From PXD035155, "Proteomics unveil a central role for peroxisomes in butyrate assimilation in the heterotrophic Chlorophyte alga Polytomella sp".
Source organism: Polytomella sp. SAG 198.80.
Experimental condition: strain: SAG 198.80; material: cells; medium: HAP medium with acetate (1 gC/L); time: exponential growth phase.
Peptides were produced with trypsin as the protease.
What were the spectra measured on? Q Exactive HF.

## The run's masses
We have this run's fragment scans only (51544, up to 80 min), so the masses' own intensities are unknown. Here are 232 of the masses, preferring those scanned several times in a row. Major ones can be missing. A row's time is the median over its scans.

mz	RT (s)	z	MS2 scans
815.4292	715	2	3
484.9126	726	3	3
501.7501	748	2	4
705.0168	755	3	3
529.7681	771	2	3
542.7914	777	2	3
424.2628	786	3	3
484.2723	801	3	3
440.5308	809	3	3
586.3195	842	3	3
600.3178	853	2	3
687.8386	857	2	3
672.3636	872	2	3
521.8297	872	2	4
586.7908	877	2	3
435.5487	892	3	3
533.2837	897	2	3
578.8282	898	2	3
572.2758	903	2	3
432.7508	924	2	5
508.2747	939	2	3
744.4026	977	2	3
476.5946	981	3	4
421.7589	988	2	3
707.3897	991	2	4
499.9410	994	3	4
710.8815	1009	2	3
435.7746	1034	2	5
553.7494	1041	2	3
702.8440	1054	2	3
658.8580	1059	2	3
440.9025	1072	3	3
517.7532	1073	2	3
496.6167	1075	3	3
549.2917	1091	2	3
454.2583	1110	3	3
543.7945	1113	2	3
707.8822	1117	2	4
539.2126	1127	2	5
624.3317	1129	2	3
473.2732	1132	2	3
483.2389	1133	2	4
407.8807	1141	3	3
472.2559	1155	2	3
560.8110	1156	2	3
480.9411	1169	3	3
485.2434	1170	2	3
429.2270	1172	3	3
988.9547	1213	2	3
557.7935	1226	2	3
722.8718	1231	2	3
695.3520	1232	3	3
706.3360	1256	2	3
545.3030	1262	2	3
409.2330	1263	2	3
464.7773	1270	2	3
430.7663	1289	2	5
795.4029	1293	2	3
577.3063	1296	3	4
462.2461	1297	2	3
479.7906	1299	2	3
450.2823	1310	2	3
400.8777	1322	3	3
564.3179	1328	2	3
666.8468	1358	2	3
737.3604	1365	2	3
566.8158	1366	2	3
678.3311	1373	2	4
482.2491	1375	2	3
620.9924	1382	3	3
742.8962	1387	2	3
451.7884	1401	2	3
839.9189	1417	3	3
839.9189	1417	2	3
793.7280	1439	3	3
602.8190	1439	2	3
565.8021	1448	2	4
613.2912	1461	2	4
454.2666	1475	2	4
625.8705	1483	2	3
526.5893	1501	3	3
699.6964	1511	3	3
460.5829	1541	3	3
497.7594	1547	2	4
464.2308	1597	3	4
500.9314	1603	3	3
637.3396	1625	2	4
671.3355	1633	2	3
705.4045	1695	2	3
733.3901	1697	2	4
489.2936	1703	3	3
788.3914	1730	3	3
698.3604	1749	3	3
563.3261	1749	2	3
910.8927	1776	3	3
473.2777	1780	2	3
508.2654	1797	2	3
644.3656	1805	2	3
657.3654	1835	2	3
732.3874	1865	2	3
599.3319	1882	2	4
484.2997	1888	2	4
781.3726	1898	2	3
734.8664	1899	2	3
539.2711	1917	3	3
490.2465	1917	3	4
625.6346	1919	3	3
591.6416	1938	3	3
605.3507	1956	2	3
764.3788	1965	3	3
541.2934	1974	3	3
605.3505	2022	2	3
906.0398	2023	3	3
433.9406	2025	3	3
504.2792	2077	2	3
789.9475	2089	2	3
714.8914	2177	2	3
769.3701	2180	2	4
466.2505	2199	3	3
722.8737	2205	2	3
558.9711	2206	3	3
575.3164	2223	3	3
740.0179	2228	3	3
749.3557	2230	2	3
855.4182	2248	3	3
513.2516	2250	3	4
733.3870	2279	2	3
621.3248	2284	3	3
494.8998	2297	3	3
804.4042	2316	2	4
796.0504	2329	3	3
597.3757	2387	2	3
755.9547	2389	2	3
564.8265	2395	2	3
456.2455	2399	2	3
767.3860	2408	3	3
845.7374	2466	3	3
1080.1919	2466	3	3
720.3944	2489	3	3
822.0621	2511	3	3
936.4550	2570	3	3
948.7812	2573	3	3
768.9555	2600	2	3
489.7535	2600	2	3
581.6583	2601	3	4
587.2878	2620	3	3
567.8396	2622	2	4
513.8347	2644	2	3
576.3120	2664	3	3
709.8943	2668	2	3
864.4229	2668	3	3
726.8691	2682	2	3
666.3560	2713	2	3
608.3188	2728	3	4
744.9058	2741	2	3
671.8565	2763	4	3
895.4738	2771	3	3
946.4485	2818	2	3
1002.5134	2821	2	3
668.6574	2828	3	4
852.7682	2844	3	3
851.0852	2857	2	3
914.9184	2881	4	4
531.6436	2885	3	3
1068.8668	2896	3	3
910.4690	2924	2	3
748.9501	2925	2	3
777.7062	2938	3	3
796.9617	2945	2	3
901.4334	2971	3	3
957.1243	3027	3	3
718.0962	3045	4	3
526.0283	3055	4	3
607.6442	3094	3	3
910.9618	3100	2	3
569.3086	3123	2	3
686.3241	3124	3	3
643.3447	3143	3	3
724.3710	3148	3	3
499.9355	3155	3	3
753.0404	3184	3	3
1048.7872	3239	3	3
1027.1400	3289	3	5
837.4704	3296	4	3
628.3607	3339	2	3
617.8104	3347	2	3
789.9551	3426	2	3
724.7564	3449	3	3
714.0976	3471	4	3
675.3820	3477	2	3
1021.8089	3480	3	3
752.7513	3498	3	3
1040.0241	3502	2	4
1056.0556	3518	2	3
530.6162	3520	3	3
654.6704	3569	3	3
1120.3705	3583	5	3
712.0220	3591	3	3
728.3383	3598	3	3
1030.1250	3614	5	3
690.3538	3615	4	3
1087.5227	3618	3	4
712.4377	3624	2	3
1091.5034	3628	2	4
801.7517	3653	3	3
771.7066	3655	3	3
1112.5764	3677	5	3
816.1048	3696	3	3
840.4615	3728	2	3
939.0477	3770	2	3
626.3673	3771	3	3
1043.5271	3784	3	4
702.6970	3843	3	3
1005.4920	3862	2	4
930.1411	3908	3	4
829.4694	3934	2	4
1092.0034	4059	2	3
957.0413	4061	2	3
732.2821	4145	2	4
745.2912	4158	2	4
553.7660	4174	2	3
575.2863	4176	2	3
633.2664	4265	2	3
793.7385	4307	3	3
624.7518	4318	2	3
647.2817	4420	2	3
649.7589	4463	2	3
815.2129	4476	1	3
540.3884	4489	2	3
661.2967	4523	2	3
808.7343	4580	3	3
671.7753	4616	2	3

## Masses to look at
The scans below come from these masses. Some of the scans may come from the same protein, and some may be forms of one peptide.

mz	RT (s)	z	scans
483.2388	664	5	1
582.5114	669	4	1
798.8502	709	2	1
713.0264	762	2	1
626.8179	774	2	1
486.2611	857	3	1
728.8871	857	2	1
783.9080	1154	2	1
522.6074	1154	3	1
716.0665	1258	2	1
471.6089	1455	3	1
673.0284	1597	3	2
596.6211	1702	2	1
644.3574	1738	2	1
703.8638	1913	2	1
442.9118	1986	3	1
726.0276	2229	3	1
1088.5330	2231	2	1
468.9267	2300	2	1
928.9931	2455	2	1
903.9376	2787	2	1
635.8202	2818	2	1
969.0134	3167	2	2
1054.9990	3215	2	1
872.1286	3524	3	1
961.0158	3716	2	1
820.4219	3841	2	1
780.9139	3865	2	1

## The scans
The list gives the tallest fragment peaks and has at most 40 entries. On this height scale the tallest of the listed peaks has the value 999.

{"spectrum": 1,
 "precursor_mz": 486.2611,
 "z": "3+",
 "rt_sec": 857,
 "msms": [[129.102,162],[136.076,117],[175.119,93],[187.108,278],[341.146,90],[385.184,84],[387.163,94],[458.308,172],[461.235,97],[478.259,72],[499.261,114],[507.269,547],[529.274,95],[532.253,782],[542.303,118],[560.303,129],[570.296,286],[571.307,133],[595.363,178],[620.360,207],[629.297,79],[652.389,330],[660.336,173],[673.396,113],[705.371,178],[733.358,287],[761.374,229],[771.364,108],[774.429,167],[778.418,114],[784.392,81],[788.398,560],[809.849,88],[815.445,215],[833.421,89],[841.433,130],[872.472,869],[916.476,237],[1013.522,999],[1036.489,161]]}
Possible peptides:
#1 DVTKPQDIVNAEK	99%
Protein: Imidazole glycerol phosphate synthase hisHF (PPAR00522_LOCUS16268, A0A7S0V8H8, Polytomella parva)
Explained peaks: {"129.102": "y(1)-H2O", "187.108": "a(2)", "341.146": "internal PQD", "461.235": "y(4)", "507.269": "y(9)++", "542.303": "y(5)-H2O", "560.303": "y(5)", "571.307": "y(10)++", "673.396": "y(6)", "784.392": "b(7)", "916.476": "y(8)", "1013.522": "y(9)"}

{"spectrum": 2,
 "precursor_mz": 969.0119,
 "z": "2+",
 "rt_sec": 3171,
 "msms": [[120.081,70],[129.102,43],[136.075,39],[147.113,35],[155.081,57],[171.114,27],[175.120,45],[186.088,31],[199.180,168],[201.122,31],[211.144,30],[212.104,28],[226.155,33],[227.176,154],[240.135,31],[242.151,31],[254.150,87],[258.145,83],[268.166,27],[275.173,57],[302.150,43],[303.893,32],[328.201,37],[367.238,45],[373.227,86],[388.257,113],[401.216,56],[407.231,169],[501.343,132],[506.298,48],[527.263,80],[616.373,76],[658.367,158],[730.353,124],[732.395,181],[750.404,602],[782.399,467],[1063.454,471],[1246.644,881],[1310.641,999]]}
Possible peptides:
#1 LIFPGVGSFGQAM(ox)DILQK	90%
Protein: Imidazole glycerol phosphate synthase hisHF (PPAR00522_LOCUS16268, A0A7S0V8H8, Polytomella parva)
Explained peaks: {"120.081": "imm(F)", "129.102": "y(1)-H2O", "147.113": "y(1)", "199.180": "a(2)", "227.176": "b(2)", "254.150": "internal PGV", "258.145": "y(2)-NH3", "275.173": "y(2)", "302.150": "internal FPG", "388.257": "y(3)", "501.343": "y(4)", "616.373": "y(5)", "750.404": "y(15)-CH4SO++", "782.399": "y(15)++", "1246.644": "y(12)-CH4SO", "1310.641": "y(12)"}

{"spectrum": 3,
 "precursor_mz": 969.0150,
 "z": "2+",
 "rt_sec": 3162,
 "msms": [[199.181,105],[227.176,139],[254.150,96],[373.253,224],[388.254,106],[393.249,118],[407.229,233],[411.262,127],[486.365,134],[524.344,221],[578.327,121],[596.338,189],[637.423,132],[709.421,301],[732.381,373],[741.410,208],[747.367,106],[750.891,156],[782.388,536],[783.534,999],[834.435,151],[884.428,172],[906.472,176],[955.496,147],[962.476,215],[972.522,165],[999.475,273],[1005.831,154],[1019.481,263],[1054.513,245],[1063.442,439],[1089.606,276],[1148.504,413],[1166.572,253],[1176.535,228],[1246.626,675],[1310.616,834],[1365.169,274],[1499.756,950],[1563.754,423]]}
The same precursor as scan 2 and at about the same time. Shared peaks include scan 2's b(2), y(3), y(12) and y(15)++.
Possible peptides:
#1 LIFPGVGSFGQAM(ox)DILQK	90%
Protein: Imidazole glycerol phosphate synthase hisHF (PPAR00522_LOCUS16268, A0A7S0V8H8, Polytomella parva)
Explained peaks: {"199.181": "a(2)", "227.176": "b(2)", "254.150": "internal PGV", "388.254": "y(3)", "782.388": "y(15)++", "834.435": "y(7)", "962.476": "y(8)", "1166.572": "y(10)", "1246.626": "y(12)-CH4SO", "1310.616": "y(12)", "1563.754": "y(15)"}

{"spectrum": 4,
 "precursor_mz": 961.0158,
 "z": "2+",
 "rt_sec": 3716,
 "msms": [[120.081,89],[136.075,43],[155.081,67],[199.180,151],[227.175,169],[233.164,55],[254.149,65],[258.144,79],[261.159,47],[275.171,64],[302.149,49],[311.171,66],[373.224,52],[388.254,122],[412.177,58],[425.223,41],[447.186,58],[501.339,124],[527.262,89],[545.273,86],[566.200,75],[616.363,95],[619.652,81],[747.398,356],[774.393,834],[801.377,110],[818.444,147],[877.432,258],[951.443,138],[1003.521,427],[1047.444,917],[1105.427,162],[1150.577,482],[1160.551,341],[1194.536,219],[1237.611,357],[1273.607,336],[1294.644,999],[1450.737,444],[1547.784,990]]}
Against scan 2, this peptide measures about 15.99 Da lighter. The peaks in common include scan 2's b(2), y(2), y(3), y(4) and y(5). Moved by the same mass, divided by the ion's charge: scan 2's y(12) to 1294.644, y(15)++ to 774.393.
Possible peptides:
#1 LIFPGVGSFGQAMDILQK	99%
Protein: Imidazole glycerol phosphate synthase hisHF (PPAR00522_LOCUS16268, A0A7S0V8H8, Polytomella parva)
Explained peaks: {"120.081": "imm(F)", "155.081": "internal PG", "199.180": "a(2)", "227.175": "b(2)", "233.164": "internal IF-CO", "254.149": "internal PGV", "258.144": "y(2)-NH3", "261.159": "internal IF", "275.171": "y(2)", "302.149": "internal FPG", "311.171": "internal PGVG", "388.254": "y(3)", "501.339": "y(4)", "545.273": "internal PGVGSF", "616.363": "y(5)", "747.398": "y(6)", "774.393": "y(15)++", "818.444": "y(7)", "1003.521": "y(9)", "1150.577": "y(10)", "1237.611": "y(11)", "1294.644": "y(12)", "1450.737": "y(14)", "1547.784": "y(15)"}

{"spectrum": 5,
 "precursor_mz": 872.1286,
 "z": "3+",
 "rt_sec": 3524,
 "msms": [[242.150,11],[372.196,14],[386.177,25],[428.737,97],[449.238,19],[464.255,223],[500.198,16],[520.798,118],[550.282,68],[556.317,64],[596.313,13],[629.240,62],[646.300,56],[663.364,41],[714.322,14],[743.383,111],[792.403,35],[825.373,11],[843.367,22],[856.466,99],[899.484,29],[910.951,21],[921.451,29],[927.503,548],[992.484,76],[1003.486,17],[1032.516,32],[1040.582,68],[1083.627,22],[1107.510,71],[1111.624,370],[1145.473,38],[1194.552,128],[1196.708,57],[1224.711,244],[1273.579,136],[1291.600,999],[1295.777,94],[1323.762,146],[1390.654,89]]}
Possible peptides:
#1 RNDPLFLAIALVPSDAEEITSNTK	99%
Protein: C2H2-type domain-containing protein (PPAR00522_LOCUS6609, A0A6U0V2M0, Polytomella parva)
Explained peaks: {"372.196": "b(6)++", "386.177": "b(3)", "428.737": "b(7)++", "449.238": "y(4)", "464.255": "b(8)++", "500.198": "internal PSDAE", "520.798": "b(9)++", "550.282": "y(5)", "556.317": "b(10)++", "596.313": "b(5)", "629.240": "internal PSDAEE", "646.300": "y(12)++", "663.364": "y(6)", "743.383": "b(6)", "792.403": "y(7)", "856.466": "b(7)", "921.451": "y(8)", "927.503": "b(8)", "992.484": "y(9)", "1040.582": "b(9)", "1083.627": "a(10)", "1107.510": "y(10)", "1111.624": "b(10)", "1194.552": "y(11)", "1196.708": "a(11)", "1224.711": "b(11)", "1273.579": "y(12)-H2O", "1291.600": "y(12)", "1295.777": "a(12)", "1323.762": "b(12)", "1390.654": "y(13)"}

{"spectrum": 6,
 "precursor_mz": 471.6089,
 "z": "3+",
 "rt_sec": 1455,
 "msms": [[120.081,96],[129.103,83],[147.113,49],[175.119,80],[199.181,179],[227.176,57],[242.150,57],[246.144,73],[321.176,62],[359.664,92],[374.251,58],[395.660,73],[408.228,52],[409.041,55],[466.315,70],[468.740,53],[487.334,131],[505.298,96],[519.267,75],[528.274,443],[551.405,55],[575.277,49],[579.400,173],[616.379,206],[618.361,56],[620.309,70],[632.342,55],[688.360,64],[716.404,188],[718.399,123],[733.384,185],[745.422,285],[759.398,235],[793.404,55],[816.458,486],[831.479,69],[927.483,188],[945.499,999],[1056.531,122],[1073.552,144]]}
Possible peptides:
#1 LILQEAEELKAR	99%
Protein: Uncharacterized protein (PPAR00522_LOCUS4883, A0A7S0Y9X7, Polytomella parva)
Explained peaks: {"175.119": "y(1)", "199.181": "a(2)", "227.176": "b(2)", "242.150": "internal LQ", "374.251": "y(3)", "487.334": "y(4)", "528.274": "y(9)-H2O++", "616.379": "y(5)", "745.422": "y(6)", "816.458": "y(7)", "927.483": "y(8)-H2O", "945.499": "y(8)", "1056.531": "y(9)-NH3", "1073.552": "y(9)"}

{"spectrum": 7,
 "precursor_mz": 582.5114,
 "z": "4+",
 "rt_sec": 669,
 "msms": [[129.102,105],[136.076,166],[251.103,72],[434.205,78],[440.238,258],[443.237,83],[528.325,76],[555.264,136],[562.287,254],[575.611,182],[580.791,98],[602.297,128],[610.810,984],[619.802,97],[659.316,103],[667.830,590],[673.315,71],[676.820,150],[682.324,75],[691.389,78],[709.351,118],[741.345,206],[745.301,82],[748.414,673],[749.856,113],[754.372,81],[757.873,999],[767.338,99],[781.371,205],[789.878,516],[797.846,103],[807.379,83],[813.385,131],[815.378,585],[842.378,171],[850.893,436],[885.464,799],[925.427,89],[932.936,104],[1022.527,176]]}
Possible peptides:
#1 NADYYANYNDTHHGYGAKPR	99%
Protein: C2H2-type domain-containing protein (PPAR00522_LOCUS6609, A0A6U0V2M0, Polytomella parva)
Explained peaks: {"136.076": "imm(Y)", "443.237": "y(8)++", "528.325": "y(5)", "562.287": "y(10)++", "610.810": "y(11)-H2O++", "619.802": "y(11)++", "667.830": "y(12)-H2O++", "676.820": "y(12)++", "691.389": "y(6)", "748.414": "y(7)", "749.856": "y(13)-NH3++", "815.378": "y(14)++", "842.378": "y(15)-NH3++", "850.893": "y(15)++", "885.464": "y(8)", "1022.527": "y(9)"}

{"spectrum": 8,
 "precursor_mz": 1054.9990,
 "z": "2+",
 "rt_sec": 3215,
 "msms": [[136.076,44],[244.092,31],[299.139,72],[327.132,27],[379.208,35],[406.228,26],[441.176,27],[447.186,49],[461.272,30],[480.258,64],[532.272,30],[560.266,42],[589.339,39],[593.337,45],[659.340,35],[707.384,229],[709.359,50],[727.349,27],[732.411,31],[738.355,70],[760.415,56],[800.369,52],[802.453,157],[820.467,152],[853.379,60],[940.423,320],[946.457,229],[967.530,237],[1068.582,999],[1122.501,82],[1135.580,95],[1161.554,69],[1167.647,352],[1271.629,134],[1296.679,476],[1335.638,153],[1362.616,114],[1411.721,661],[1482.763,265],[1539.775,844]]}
Possible peptides:
#1 YYNEGADEVTFLNITGFR	99%
Protein: Imidazole glycerol phosphate synthase hisHF (PPAR00522_LOCUS16268, A0A7S0V8H8, Polytomella parva)
Explained peaks: {"136.076": "imm(Y)", "244.092": "internal NE", "299.139": "a(2)", "327.132": "b(2)", "379.208": "y(3)", "441.176": "b(3)", "461.272": "internal VTFL", "480.258": "y(4)", "593.337": "y(5)", "707.384": "y(6)", "802.453": "y(7)-H2O", "820.467": "y(7)", "967.530": "y(8)", "1068.582": "y(9)", "1167.647": "y(10)", "1296.679": "y(11)", "1411.721": "y(12)", "1482.763": "y(13)", "1539.775": "y(14)"}

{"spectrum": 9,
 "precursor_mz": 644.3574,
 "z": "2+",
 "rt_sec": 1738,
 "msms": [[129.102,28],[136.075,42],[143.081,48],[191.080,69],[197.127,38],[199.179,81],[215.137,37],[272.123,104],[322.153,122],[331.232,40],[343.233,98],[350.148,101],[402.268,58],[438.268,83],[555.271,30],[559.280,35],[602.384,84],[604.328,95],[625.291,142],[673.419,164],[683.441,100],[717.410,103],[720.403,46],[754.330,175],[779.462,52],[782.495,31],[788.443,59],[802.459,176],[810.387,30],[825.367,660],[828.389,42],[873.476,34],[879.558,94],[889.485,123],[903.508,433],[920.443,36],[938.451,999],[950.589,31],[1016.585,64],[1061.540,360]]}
Possible peptides:
#1 LLGDTAIEQISK	90%
Protein: Imidazole glycerol phosphate synthase hisHF (PPAR00522_LOCUS16268, A0A7S0V8H8, Polytomella parva)
Explained peaks: {"129.102": "y(1)-H2O", "199.179": "a(2)", "604.328": "y(5)", "717.410": "y(6)", "788.443": "y(7)", "889.485": "y(8)", "1061.540": "y(10)"}

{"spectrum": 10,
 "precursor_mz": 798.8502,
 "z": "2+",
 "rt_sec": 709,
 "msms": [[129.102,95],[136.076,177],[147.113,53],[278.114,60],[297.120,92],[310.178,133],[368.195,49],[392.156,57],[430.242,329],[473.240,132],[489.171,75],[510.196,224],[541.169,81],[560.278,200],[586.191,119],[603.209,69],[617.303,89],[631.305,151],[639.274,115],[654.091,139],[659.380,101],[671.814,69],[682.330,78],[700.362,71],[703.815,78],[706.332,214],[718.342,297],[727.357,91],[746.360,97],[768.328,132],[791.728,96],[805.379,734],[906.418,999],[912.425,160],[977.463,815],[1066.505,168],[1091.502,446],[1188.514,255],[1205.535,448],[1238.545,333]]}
Possible peptides:
#1 GGYNNNATSSASYYK	99%
Protein: C2H2-type domain-containing protein (PPAR00522_LOCUS6609, A0A6U0V2M0, Polytomella parva)
Explained peaks: {"129.102": "y(1)-H2O", "136.076": "imm(Y)", "147.113": "y(1)", "278.114": "b(3)", "310.178": "y(2)", "392.156": "b(4)", "473.240": "y(3)", "489.171": "b(5)-NH3", "560.278": "y(4)", "603.209": "b(6)-NH3", "631.305": "y(5)", "718.342": "y(6)", "805.379": "y(7)", "906.418": "y(8)", "977.463": "y(9)", "1091.502": "y(10)", "1188.514": "y(11)-NH3", "1205.535": "y(11)"}

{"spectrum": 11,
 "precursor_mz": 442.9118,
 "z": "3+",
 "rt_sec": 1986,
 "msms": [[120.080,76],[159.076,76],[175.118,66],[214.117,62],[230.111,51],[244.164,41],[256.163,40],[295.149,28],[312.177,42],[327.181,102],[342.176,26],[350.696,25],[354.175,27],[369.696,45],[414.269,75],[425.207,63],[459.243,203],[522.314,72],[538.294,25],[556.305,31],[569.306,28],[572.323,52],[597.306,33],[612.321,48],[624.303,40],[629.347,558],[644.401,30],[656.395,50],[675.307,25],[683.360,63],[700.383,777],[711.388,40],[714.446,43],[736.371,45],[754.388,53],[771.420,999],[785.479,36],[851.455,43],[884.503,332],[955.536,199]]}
Possible peptides:
#1 TGAAAALAAGIFHR	99%
Protein: Imidazole glycerol phosphate synthase hisHF (PPAR00522_LOCUS16268, A0A7S0V8H8, Polytomella parva)
Explained peaks: {"120.080": "imm(F)", "159.076": "b(2)", "175.118": "y(1)", "214.117": "internal AAA", "230.111": "b(3)", "256.163": "internal AAL", "295.149": "y(2)-NH3", "312.177": "y(2)", "350.696": "y(6)++", "354.175": "b(5)-H2O", "425.207": "b(6)-H2O", "459.243": "y(3)", "538.294": "b(7)-H2O", "556.305": "b(7)", "572.323": "y(4)", "612.321": "y(5)-NH3", "629.347": "y(5)", "683.360": "y(6)-NH3", "700.383": "y(6)", "754.388": "y(7)-NH3", "771.420": "y(7)", "884.503": "y(8)", "955.536": "y(9)"}

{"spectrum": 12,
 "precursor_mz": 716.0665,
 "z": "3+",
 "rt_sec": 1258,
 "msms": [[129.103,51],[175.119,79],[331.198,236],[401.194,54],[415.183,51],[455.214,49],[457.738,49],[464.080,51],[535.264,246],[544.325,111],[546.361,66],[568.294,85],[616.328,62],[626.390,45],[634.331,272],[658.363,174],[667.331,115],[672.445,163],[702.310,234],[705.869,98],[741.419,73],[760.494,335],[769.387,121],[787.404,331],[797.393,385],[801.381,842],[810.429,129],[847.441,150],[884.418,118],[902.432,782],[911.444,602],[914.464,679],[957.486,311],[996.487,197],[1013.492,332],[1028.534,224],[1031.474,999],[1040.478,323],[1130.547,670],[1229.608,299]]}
Possible peptides:
#1 KIDGLVDSEASGNVTLATVKK selected as M+1	75%
#2 KIDGLVDSEASGN(deam)VTLATVKK	15%
The extra dalton could be deamidation or an isotope peak.
Protein: Nicotinate-nucleotide pyrophosphorylase [carboxylating] (PPAR00522_LOCUS2048, A0A7S0USH4, Polytomella parva)
Explained peaks for the first candidate: {"129.103": "y(1)-H2O", "546.361": "y(5)", "626.390": "b(6)", "741.419": "b(7)", "760.494": "y(7)", "810.429": "b(8)-H2O", "957.486": "b(9)", "1028.534": "b(10)"}

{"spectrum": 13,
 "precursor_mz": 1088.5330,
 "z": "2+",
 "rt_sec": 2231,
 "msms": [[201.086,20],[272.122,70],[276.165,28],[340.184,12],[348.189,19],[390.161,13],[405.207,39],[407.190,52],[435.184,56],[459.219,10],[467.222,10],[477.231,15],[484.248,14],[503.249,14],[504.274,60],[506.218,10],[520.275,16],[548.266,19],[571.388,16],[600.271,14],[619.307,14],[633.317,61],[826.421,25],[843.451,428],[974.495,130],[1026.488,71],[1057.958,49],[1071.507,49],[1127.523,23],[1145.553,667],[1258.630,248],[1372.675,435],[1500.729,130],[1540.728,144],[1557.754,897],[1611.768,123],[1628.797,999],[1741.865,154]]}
Possible peptides:
#1 AEAYIAGQNLGNMPIEVETR	99%
Protein: Nicotinate-nucleotide pyrophosphorylase [carboxylating] (PPAR00522_LOCUS2048, A0A7S0USH4, Polytomella parva)
Explained peaks: {"201.086": "b(2)", "272.122": "b(3)", "276.165": "y(2)", "340.184": "internal PIE", "348.189": "internal AYI", "405.207": "y(3)", "407.190": "a(4)", "435.184": "b(4)", "477.231": "internal EAYI", "504.274": "y(4)", "520.275": "a(5)", "548.266": "b(5)", "619.307": "b(6)", "633.317": "y(5)", "826.421": "y(7)-NH3", "843.451": "y(7)", "974.495": "y(8)", "1071.507": "b(11)-NH3", "1145.553": "y(10)", "1258.630": "y(11)", "1372.675": "y(12)", "1500.729": "y(13)", "1540.728": "y(14)-NH3", "1557.754": "y(14)", "1611.768": "y(15)-NH3", "1628.797": "y(15)", "1741.865": "y(16)"}

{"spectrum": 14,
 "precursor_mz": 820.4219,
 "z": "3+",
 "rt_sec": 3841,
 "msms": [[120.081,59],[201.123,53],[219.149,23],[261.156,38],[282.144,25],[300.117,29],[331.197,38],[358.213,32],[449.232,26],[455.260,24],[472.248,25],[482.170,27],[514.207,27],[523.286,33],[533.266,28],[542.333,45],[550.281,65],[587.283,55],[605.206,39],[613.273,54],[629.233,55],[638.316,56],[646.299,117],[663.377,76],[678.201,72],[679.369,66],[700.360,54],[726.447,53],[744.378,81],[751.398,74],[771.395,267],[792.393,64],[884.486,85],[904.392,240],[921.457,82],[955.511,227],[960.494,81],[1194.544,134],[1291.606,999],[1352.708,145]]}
Possible peptides:
#1 NDPLFLAIALVPSDAEEITSNTK selected as M+1	99%
Protein: C2H2-type domain-containing protein (PPAR00522_LOCUS6609, A0A6U0V2M0, Polytomella parva)
Explained peaks: {"120.081": "imm(F)", "261.156": "internal LF", "300.117": "internal PSD", "358.213": "internal PLF", "449.232": "y(4)", "533.266": "y(5)-NH3", "542.333": "internal PLFLA", "550.281": "y(5)", "587.283": "b(5)", "646.299": "y(12)++", "663.377": "y(6)", "700.360": "b(6)", "771.395": "b(7)", "884.486": "b(8)", "921.457": "y(8)", "955.511": "b(9)", "1194.544": "y(11)", "1291.606": "y(12)"}

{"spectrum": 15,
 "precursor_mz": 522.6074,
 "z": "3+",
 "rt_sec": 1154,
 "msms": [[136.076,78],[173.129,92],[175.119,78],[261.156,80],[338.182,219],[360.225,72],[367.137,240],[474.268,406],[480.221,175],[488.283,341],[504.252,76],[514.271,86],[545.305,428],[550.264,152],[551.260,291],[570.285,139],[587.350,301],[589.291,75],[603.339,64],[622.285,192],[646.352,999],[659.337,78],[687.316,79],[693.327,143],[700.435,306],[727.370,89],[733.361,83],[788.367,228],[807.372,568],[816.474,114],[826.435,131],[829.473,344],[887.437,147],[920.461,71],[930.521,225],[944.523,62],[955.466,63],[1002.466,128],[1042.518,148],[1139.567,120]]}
Possible peptides:
#1 DNHIAAAGGITAAVER	99%
Protein: Nicotinate-nucleotide pyrophosphorylase [carboxylating] (PPAR00522_LOCUS2048, A0A7S0USH4, Polytomella parva)
Explained peaks: {"175.119": "y(1)", "367.137": "b(3)", "474.268": "y(4)", "480.221": "b(4)", "545.305": "y(5)", "551.260": "b(5)", "646.352": "y(6)", "693.327": "b(7)", "807.372": "b(9)", "920.461": "b(10)", "944.523": "y(10)"}

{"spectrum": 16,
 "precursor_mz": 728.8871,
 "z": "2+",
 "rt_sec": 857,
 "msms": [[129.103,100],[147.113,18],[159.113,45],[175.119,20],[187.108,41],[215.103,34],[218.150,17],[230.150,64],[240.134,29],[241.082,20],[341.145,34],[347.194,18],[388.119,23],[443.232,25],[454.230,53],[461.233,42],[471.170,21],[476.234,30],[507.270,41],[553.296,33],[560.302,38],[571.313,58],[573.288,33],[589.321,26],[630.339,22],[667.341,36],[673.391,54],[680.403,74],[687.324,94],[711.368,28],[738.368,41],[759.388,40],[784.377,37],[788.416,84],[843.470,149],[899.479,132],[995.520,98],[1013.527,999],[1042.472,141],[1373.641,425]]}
Same neutral mass as scan 1, at another charge and at about the same time. Recurring here: that scan's b(7), y(4), y(5), y(6), y(9), y(9)++ and y(10)++.
Possible peptides:
#1 DVTKPQDIVNAEK	99%
Protein: Imidazole glycerol phosphate synthase hisHF (PPAR00522_LOCUS16268, A0A7S0V8H8, Polytomella parva)
Explained peaks: {"129.103": "y(1)-H2O", "147.113": "y(1)", "187.108": "a(2)", "215.103": "b(2)", "230.150": "internal TK", "341.145": "internal PQD", "347.194": "y(3)", "443.232": "y(4)-H2O", "454.230": "internal PQDI", "461.233": "y(4)", "507.270": "y(9)++", "553.296": "internal PQDIV", "560.302": "y(5)", "571.313": "y(10)++", "667.341": "internal PQDIVN", "673.391": "y(6)", "784.377": "b(7)", "788.416": "y(7)", "995.520": "y(9)-H2O", "1013.527": "y(9)"}

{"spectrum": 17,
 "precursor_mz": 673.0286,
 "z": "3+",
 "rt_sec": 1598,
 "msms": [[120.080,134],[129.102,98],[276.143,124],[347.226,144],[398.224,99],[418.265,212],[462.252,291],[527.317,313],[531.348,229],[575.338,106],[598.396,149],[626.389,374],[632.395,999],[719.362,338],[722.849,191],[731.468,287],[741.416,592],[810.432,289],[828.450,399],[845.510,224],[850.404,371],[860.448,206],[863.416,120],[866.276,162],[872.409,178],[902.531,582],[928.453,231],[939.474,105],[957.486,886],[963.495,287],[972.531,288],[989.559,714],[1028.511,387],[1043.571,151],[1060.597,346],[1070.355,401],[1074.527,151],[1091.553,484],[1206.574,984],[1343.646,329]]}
Possible peptides:
#1 KIDGLVDSEASGNVTLATVK	99%
Protein: Nicotinate-nucleotide pyrophosphorylase [carboxylating] (PPAR00522_LOCUS2048, A0A7S0USH4, Polytomella parva)
Explained peaks: {"129.102": "y(1)-H2O", "347.226": "y(3)", "418.265": "y(4)", "527.317": "b(5)", "531.348": "y(5)", "626.389": "b(6)", "632.395": "y(6)", "731.468": "y(7)", "741.416": "b(7)", "810.432": "b(8)-H2O", "828.450": "b(8)", "845.510": "y(8)", "902.531": "y(9)", "939.474": "b(9)-H2O", "957.486": "b(9)", "972.531": "y(10)-NH3", "989.559": "y(10)", "1028.511": "b(10)", "1043.571": "y(11)-NH3", "1060.597": "y(11)"}

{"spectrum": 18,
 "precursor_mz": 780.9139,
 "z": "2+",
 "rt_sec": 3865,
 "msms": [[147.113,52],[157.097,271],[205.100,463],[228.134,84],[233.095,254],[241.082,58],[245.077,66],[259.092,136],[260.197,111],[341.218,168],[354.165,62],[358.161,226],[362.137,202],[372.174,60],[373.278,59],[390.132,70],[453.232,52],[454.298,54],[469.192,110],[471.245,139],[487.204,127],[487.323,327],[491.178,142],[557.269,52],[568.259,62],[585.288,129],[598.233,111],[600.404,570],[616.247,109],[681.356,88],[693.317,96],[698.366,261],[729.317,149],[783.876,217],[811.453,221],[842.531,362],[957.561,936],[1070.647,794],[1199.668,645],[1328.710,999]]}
Possible peptides:
#1 TMEELDEILNILK	99%
Protein: Nicotinate-nucleotide pyrophosphorylase [carboxylating] (PPAR00522_LOCUS2048, A0A7S0USH4, Polytomella parva)
Explained peaks: {"147.113": "y(1)", "205.100": "a(2)", "228.134": "internal LN", "233.095": "b(2)", "241.082": "internal EE-H2O", "245.077": "internal DE", "259.092": "internal EE", "260.197": "y(2)", "341.218": "internal ILN", "354.165": "internal EEL-H2O", "358.161": "internal ELD", "362.137": "b(3)", "372.174": "internal EEL", "373.278": "y(3)", "390.132": "internal MEE", "454.298": "internal ILNI", "471.245": "internal LDEI", "487.204": "internal EELD", "487.323": "y(4)", "491.178": "b(4)", "600.404": "y(5)", "842.531": "y(7)", "957.561": "y(8)", "1070.647": "y(9)", "1199.668": "y(10)", "1328.710": "y(11)"}

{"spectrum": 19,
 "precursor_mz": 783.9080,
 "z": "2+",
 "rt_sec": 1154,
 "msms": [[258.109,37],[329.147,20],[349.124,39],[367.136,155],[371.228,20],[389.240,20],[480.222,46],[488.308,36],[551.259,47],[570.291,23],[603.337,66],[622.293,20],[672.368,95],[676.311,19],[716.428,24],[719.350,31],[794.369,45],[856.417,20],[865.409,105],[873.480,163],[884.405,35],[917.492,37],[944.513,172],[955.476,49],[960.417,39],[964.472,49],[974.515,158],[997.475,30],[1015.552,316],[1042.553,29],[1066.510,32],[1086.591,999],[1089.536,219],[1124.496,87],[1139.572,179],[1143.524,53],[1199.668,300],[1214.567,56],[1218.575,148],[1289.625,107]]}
Possible peptides:
#1 DNHIAAAGGITAAVER selected as M+1	90%
Protein: Nicotinate-nucleotide pyrophosphorylase [carboxylating] (PPAR00522_LOCUS2048, A0A7S0USH4, Polytomella parva)
Explained peaks: {"349.124": "b(3)-H2O", "367.136": "b(3)", "480.222": "b(4)", "551.259": "b(5)", "622.293": "b(6)", "676.311": "b(7)-NH3", "873.480": "y(9)", "944.513": "y(10)", "1015.552": "y(11)", "1086.591": "y(12)", "1199.668": "y(13)"}

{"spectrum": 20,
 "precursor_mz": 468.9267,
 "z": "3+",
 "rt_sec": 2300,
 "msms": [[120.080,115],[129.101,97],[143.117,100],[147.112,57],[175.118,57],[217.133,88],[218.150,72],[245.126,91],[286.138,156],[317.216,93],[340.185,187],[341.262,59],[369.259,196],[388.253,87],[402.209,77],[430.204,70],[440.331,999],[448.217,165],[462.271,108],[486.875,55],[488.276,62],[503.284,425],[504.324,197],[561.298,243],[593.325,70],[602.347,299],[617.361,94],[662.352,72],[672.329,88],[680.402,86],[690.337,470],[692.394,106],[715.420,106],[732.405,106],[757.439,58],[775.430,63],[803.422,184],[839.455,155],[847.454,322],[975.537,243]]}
Possible peptides:
#1 KGFDLELVDAVAK	99%
Protein: Imidazole glycerol phosphate synthase hisHF (PPAR00522_LOCUS16268, A0A7S0V8H8, Polytomella parva)
Explained peaks: {"120.080": "imm(F)", "129.101": "y(1)-H2O", "147.112": "y(1)", "218.150": "y(2)", "286.138": "internal VDA", "317.216": "y(3)", "388.253": "y(4)", "402.209": "b(7)++", "430.204": "b(4)-H2O", "448.217": "b(4)", "503.284": "y(5)", "561.298": "b(5)", "602.347": "y(6)", "672.329": "b(6)-H2O", "690.337": "b(6)", "715.420": "y(7)", "775.430": "a(7)", "803.422": "b(7)"}

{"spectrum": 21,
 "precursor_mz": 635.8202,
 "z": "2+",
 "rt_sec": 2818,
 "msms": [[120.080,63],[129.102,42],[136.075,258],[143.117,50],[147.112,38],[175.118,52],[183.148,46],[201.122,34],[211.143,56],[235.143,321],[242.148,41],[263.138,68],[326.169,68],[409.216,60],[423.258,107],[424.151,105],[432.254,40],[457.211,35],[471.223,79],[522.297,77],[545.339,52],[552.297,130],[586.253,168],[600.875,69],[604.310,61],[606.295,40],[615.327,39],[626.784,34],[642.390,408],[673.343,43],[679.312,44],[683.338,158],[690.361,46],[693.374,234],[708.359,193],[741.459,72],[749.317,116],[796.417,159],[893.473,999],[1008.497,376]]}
Possible peptides:
#1 YVDPLMEYLK	99%
Protein: Imidazole glycerol phosphate synthase hisHF (PPAR00522_LOCUS16268, A0A7S0V8H8, Polytomella parva)
Explained peaks: {"129.102": "y(1)-H2O", "136.075": "imm(Y)", "147.112": "y(1)", "183.148": "internal PL-CO", "211.143": "internal PL", "235.143": "a(2)", "263.138": "b(2)", "326.169": "internal DPL", "423.258": "y(3)", "424.151": "internal MEY", "457.211": "b(4)-H2O", "471.223": "internal PLME", "552.297": "y(4)", "683.338": "y(5)", "796.417": "y(6)", "893.473": "y(7)", "1008.497": "y(8)"}

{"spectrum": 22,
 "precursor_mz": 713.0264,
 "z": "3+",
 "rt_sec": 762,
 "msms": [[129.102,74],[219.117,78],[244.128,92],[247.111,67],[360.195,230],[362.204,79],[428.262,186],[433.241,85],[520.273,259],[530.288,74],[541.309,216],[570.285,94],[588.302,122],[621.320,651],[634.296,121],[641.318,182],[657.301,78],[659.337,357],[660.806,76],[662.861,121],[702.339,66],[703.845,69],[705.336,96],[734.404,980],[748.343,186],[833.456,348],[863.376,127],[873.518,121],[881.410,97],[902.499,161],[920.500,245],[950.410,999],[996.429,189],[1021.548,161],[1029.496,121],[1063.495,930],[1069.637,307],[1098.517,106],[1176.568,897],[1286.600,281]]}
Possible peptides:
#1 DKATATAPESGSTSVLTSANTK	99%
Protein: C2H2-type domain-containing protein (PPAR00522_LOCUS6609, A0A6U0V2M0, Polytomella parva)
Explained peaks: {"129.102": "y(1)-H2O", "244.128": "b(2)", "362.204": "y(3)", "433.241": "y(4)", "520.273": "y(5)", "570.285": "b(6)-H2O", "588.302": "b(6)", "621.320": "y(6)", "641.318": "b(7)-H2O", "659.337": "b(7)", "702.339": "b(15)++", "734.404": "y(7)", "902.499": "y(9)-H2O", "920.500": "y(9)", "1021.548": "y(10)", "1029.496": "b(11)", "1098.517": "b(12)-H2O", "1286.600": "b(14)-H2O"}

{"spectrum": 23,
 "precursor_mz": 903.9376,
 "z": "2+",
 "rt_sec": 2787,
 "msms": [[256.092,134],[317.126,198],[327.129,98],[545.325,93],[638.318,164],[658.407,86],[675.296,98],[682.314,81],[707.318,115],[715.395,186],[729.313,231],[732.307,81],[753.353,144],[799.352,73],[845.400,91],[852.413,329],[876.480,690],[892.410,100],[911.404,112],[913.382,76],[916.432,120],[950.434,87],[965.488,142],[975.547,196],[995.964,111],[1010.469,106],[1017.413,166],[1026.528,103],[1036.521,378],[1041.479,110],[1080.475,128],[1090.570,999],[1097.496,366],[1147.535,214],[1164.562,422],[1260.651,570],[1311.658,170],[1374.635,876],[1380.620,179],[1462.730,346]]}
Possible peptides:
#1 DASASDGIDVSMLEVAVK	90%
Protein: Nicotinate-nucleotide pyrophosphorylase [carboxylating] (PPAR00522_LOCUS2048, A0A7S0USH4, Polytomella parva)
Explained peaks: {"256.092": "b(3)-H2O", "327.129": "b(4)-H2O", "545.325": "y(5)", "658.407": "y(6)", "876.480": "y(8)", "913.382": "b(10)-H2O", "975.547": "y(9)", "1090.570": "y(10)", "1462.730": "y(14)"}

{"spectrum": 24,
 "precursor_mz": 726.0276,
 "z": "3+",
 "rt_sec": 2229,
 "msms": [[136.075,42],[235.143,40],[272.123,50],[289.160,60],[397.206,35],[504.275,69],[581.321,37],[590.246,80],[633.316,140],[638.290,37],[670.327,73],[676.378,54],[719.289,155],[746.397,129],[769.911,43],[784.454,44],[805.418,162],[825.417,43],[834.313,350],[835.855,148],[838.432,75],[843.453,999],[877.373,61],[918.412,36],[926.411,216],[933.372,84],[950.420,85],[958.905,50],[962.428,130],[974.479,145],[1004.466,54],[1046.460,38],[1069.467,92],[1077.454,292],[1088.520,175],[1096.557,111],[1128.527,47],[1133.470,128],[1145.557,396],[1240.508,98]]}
The same neutral mass as scan 13, in a different charge state and at about the same time. Recurring here: that scan's b(3), y(4), y(5), y(7), y(8) and y(10).
Possible peptides:
#1 AEAYIAGQNLGNMPIEVETR	90%
Protein: Nicotinate-nucleotide pyrophosphorylase [carboxylating] (PPAR00522_LOCUS2048, A0A7S0USH4, Polytomella parva)
Explained peaks: {"136.075": "imm(Y)", "272.123": "b(3)", "504.275": "y(4)", "633.316": "y(5)", "746.397": "y(6)", "843.453": "y(7)", "974.479": "y(8)", "1088.520": "b(11)", "1128.527": "y(10)-NH3", "1145.557": "y(10)"}

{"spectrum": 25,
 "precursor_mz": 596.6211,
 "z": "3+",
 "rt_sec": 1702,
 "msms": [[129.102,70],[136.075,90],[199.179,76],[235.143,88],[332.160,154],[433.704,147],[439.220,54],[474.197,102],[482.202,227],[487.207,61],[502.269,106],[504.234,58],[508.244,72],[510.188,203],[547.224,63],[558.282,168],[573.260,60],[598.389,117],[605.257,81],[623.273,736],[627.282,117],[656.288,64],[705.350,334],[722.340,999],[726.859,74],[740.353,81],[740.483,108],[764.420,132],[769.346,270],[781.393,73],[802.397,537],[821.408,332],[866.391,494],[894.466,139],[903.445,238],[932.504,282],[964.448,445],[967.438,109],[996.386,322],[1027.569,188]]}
Possible peptides:
#1 DAEGHLVVTPFNDVM(ox)K	90%
Protein: C2H2-type domain-containing protein (PPAR00522_LOCUS6609, A0A6U0V2M0, Polytomella parva)
Explained peaks: {"129.102": "y(1)-H2O", "433.704": "y(7)++", "474.197": "internal PFND", "508.244": "y(4)", "510.188": "b(5)", "558.282": "y(15)+++", "573.260": "internal PFNDV", "605.257": "b(6)-H2O", "623.273": "b(6)", "705.350": "y(6)-CH4SO", "722.340": "b(7)", "769.346": "y(6)", "802.397": "y(7)-CH4SO", "821.408": "b(8)", "866.391": "y(7)", "903.445": "y(8)-CH4SO", "967.438": "y(8)"}

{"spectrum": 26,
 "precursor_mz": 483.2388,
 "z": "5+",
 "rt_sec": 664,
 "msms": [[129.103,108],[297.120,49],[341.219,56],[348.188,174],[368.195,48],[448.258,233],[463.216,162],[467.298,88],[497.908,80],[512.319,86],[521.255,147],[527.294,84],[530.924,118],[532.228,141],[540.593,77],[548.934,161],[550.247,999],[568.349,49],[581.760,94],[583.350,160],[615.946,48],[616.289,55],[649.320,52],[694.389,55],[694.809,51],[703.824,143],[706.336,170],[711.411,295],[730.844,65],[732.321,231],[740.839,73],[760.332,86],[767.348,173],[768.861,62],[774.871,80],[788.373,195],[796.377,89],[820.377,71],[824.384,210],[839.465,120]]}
Possible peptides:
#1 QNAVEKDEEHKDIAVGVSDSNK	90%
Protein: C2H2-type domain-containing protein (PPAR00522_LOCUS6609, A0A6U0V2M0, Polytomella parva)
Explained peaks: {"129.103": "y(1)-H2O", "297.120": "b(3)-NH3", "341.219": "internal IAVG", "348.188": "y(3)", "463.216": "y(4)", "550.247": "y(5)", "581.760": "b(10)-H2O++", "649.320": "y(6)", "706.336": "y(7)", "768.861": "b(13)++", "788.373": "y(8)-NH3"}

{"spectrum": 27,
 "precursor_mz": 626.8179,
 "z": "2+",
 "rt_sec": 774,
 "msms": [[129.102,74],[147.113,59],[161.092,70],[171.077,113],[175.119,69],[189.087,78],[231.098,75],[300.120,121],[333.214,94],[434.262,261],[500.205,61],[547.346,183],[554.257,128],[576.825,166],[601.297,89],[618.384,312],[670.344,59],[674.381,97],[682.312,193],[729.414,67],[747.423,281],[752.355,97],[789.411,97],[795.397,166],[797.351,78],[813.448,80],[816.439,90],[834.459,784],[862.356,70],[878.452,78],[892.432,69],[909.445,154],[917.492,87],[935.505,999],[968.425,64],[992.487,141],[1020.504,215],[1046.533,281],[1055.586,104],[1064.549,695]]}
Possible peptides:
#1 TTDTFRELNR	45%
Protein: Uncharacterized protein (PPAR00522_LOCUS4359, A0A7S0USE4, Polytomella parva), if the peptide is right
Explained peaks: {"175.119": "y(1)", "300.120": "b(3)-H2O", "816.439": "y(6)-H2O", "834.459": "y(6)", "917.492": "y(7)-H2O", "935.505": "y(7)"}

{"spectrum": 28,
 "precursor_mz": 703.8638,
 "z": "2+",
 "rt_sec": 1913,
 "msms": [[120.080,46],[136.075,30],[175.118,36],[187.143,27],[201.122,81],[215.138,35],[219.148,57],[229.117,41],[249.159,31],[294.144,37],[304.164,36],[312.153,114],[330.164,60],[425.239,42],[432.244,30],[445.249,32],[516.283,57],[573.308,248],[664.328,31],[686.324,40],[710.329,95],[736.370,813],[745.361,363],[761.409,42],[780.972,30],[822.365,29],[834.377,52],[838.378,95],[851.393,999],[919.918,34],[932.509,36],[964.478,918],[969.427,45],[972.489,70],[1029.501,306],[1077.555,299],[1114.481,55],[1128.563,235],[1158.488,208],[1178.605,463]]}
Possible peptides:
#1 EVTLLDYGAGNVR	99%
Protein: Imidazole glycerol phosphate synthase hisHF (PPAR00522_LOCUS16268, A0A7S0V8H8, Polytomella parva)
Explained peaks: {"136.075": "imm(Y)", "175.118": "y(1)", "187.143": "internal TL-CO", "201.122": "a(2)", "215.138": "internal TL", "229.117": "b(2)", "312.153": "b(3)-H2O", "330.164": "b(3)", "425.239": "b(4)-H2O", "445.249": "y(4)", "516.283": "y(5)", "573.308": "y(6)", "736.370": "y(7)", "834.377": "y(8)-NH3", "851.393": "y(8)", "964.478": "y(9)", "1077.555": "y(10)", "1178.605": "y(11)"}

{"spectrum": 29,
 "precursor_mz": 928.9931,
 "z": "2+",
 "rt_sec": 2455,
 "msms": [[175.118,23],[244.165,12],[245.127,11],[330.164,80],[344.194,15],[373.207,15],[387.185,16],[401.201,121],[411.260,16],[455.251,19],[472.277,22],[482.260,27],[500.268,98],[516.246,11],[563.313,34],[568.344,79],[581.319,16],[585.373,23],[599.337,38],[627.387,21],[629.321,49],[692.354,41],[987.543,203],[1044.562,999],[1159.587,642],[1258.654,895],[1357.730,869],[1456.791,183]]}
Possible peptides:
#1 TDLAVVVDGPVVESTISR	99%
Protein: C2H2-type domain-containing protein (PPAR00522_LOCUS6609, A0A6U0V2M0, Polytomella parva)
Explained peaks: {"175.118": "y(1)", "330.164": "b(3)", "373.207": "a(4)", "401.201": "b(4)", "472.277": "a(5)", "482.260": "b(5)-H2O", "500.268": "b(5)", "563.313": "y(5)", "599.337": "b(6)", "692.354": "y(6)", "987.543": "y(9)", "1044.562": "y(10)", "1159.587": "y(11)", "1258.654": "y(12)", "1357.730": "y(13)", "1456.791": "y(14)"}

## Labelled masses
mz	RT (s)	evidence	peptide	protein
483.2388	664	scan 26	QNAVEKDEEHKDIAVGVSDSNK	C2H2-type domain-containing protein (A0A6U0V2M0)
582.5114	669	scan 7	NADYYANYNDTHHGYGAKPR	C2H2-type domain-containing protein (A0A6U0V2M0)
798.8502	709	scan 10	GGYNNNATSSASYYK	C2H2-type domain-containing protein (A0A6U0V2M0)
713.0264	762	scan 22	DKATATAPESGSTSVLTSANTK	C2H2-type domain-containing protein (A0A6U0V2M0)
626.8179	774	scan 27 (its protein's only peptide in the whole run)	TTDTFRELNR (only a guess)	Uncharacterized protein (A0A7S0USE4), if the peptide is right (rests on one peptide)
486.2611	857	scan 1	DVTKPQDIVNAEK	Imidazole glycerol phosphate synthase hisHF (A0A7S0V8H8)
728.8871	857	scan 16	DVTKPQDIVNAEK	Imidazole glycerol phosphate synthase hisHF (A0A7S0V8H8)
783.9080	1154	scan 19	DNHIAAAGGITAAVER selected as M+1	Nicotinate-nucleotide pyrophosphorylase [carboxylating] (A0A7S0USH4)
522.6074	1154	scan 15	DNHIAAAGGITAAVER	Nicotinate-nucleotide pyrophosphorylase [carboxylating] (A0A7S0USH4)
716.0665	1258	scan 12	KIDGLVDSEASGNVTLATVKK selected as M+1 (uncertain)	Nicotinate-nucleotide pyrophosphorylase [carboxylating] (A0A7S0USH4)
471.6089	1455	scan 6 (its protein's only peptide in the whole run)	LILQEAEELKAR	Uncharacterized protein (A0A7S0Y9X7) (rests on one peptide)
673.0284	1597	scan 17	KIDGLVDSEASGNVTLATVK	Nicotinate-nucleotide pyrophosphorylase [carboxylating] (A0A7S0USH4)
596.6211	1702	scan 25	DAEGHLVVTPFNDVM(ox)K	C2H2-type domain-containing protein (A0A6U0V2M0)
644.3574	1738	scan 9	LLGDTAIEQISK	Imidazole glycerol phosphate synthase hisHF (A0A7S0V8H8)
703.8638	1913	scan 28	EVTLLDYGAGNVR	Imidazole glycerol phosphate synthase hisHF (A0A7S0V8H8)
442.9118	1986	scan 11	TGAAAALAAGIFHR	Imidazole glycerol phosphate synthase hisHF (A0A7S0V8H8)
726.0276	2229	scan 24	AEAYIAGQNLGNMPIEVETR	Nicotinate-nucleotide pyrophosphorylase [carboxylating] (A0A7S0USH4)
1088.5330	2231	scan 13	AEAYIAGQNLGNMPIEVETR	Nicotinate-nucleotide pyrophosphorylase [carboxylating] (A0A7S0USH4)
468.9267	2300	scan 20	KGFDLELVDAVAK	Imidazole glycerol phosphate synthase hisHF (A0A7S0V8H8)
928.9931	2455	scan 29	TDLAVVVDGPVVESTISR	C2H2-type domain-containing protein (A0A6U0V2M0)
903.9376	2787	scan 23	DASASDGIDVSMLEVAVK	Nicotinate-nucleotide pyrophosphorylase [carboxylating] (A0A7S0USH4)
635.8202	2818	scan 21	YVDPLMEYLK	Imidazole glycerol phosphate synthase hisHF (A0A7S0V8H8)
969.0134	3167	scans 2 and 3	LIFPGVGSFGQAM(ox)DILQK	Imidazole glycerol phosphate synthase hisHF (A0A7S0V8H8)
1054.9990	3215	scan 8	YYNEGADEVTFLNITGFR	Imidazole glycerol phosphate synthase hisHF (A0A7S0V8H8)
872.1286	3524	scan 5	RNDPLFLAIALVPSDAEEITSNTK	C2H2-type domain-containing protein (A0A6U0V2M0)
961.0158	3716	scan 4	LIFPGVGSFGQAMDILQK	Imidazole glycerol phosphate synthase hisHF (A0A7S0V8H8)
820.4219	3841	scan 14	NDPLFLAIALVPSDAEEITSNTK selected as M+1	C2H2-type domain-containing protein (A0A6U0V2M0)
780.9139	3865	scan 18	TMEELDEILNILK	Nicotinate-nucleotide pyrophosphorylase [carboxylating] (A0A7S0USH4)

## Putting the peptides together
- Scans 1, 2, 3, 4, 8, 9, 11, 16, 20, 21 and 28: 8 peptides of Imidazole glycerol phosphate synthase hisHF (PPAR00522_LOCUS16268, A0A7S0V8H8, Polytomella parva). These scans cover residues 41-53, 68-98, 101-110, 315-332, 410-421, 507-519 and 544-557 of its 580 residues.
- Scans 5, 7, 10, 14, 22, 25, 26 and 29: 8 peptides of C2H2-type domain-containing protein (PPAR00522_LOCUS6609, A0A6U0V2M0, Polytomella parva). These scans cover residues 235-254, 257-271, 366-383, 486-507, 606-627, 767-790 and 832-847 of its 899 residues.
- Scans 12, 13, 15, 17, 18, 19, 23 and 24: 6 peptides of Nicotinate-nucleotide pyrophosphorylase [carboxylating] (PPAR00522_LOCUS2048, A0A7S0USH4, Polytomella parva). These scans cover residues 180-228 and 253-291 of its 322 residues.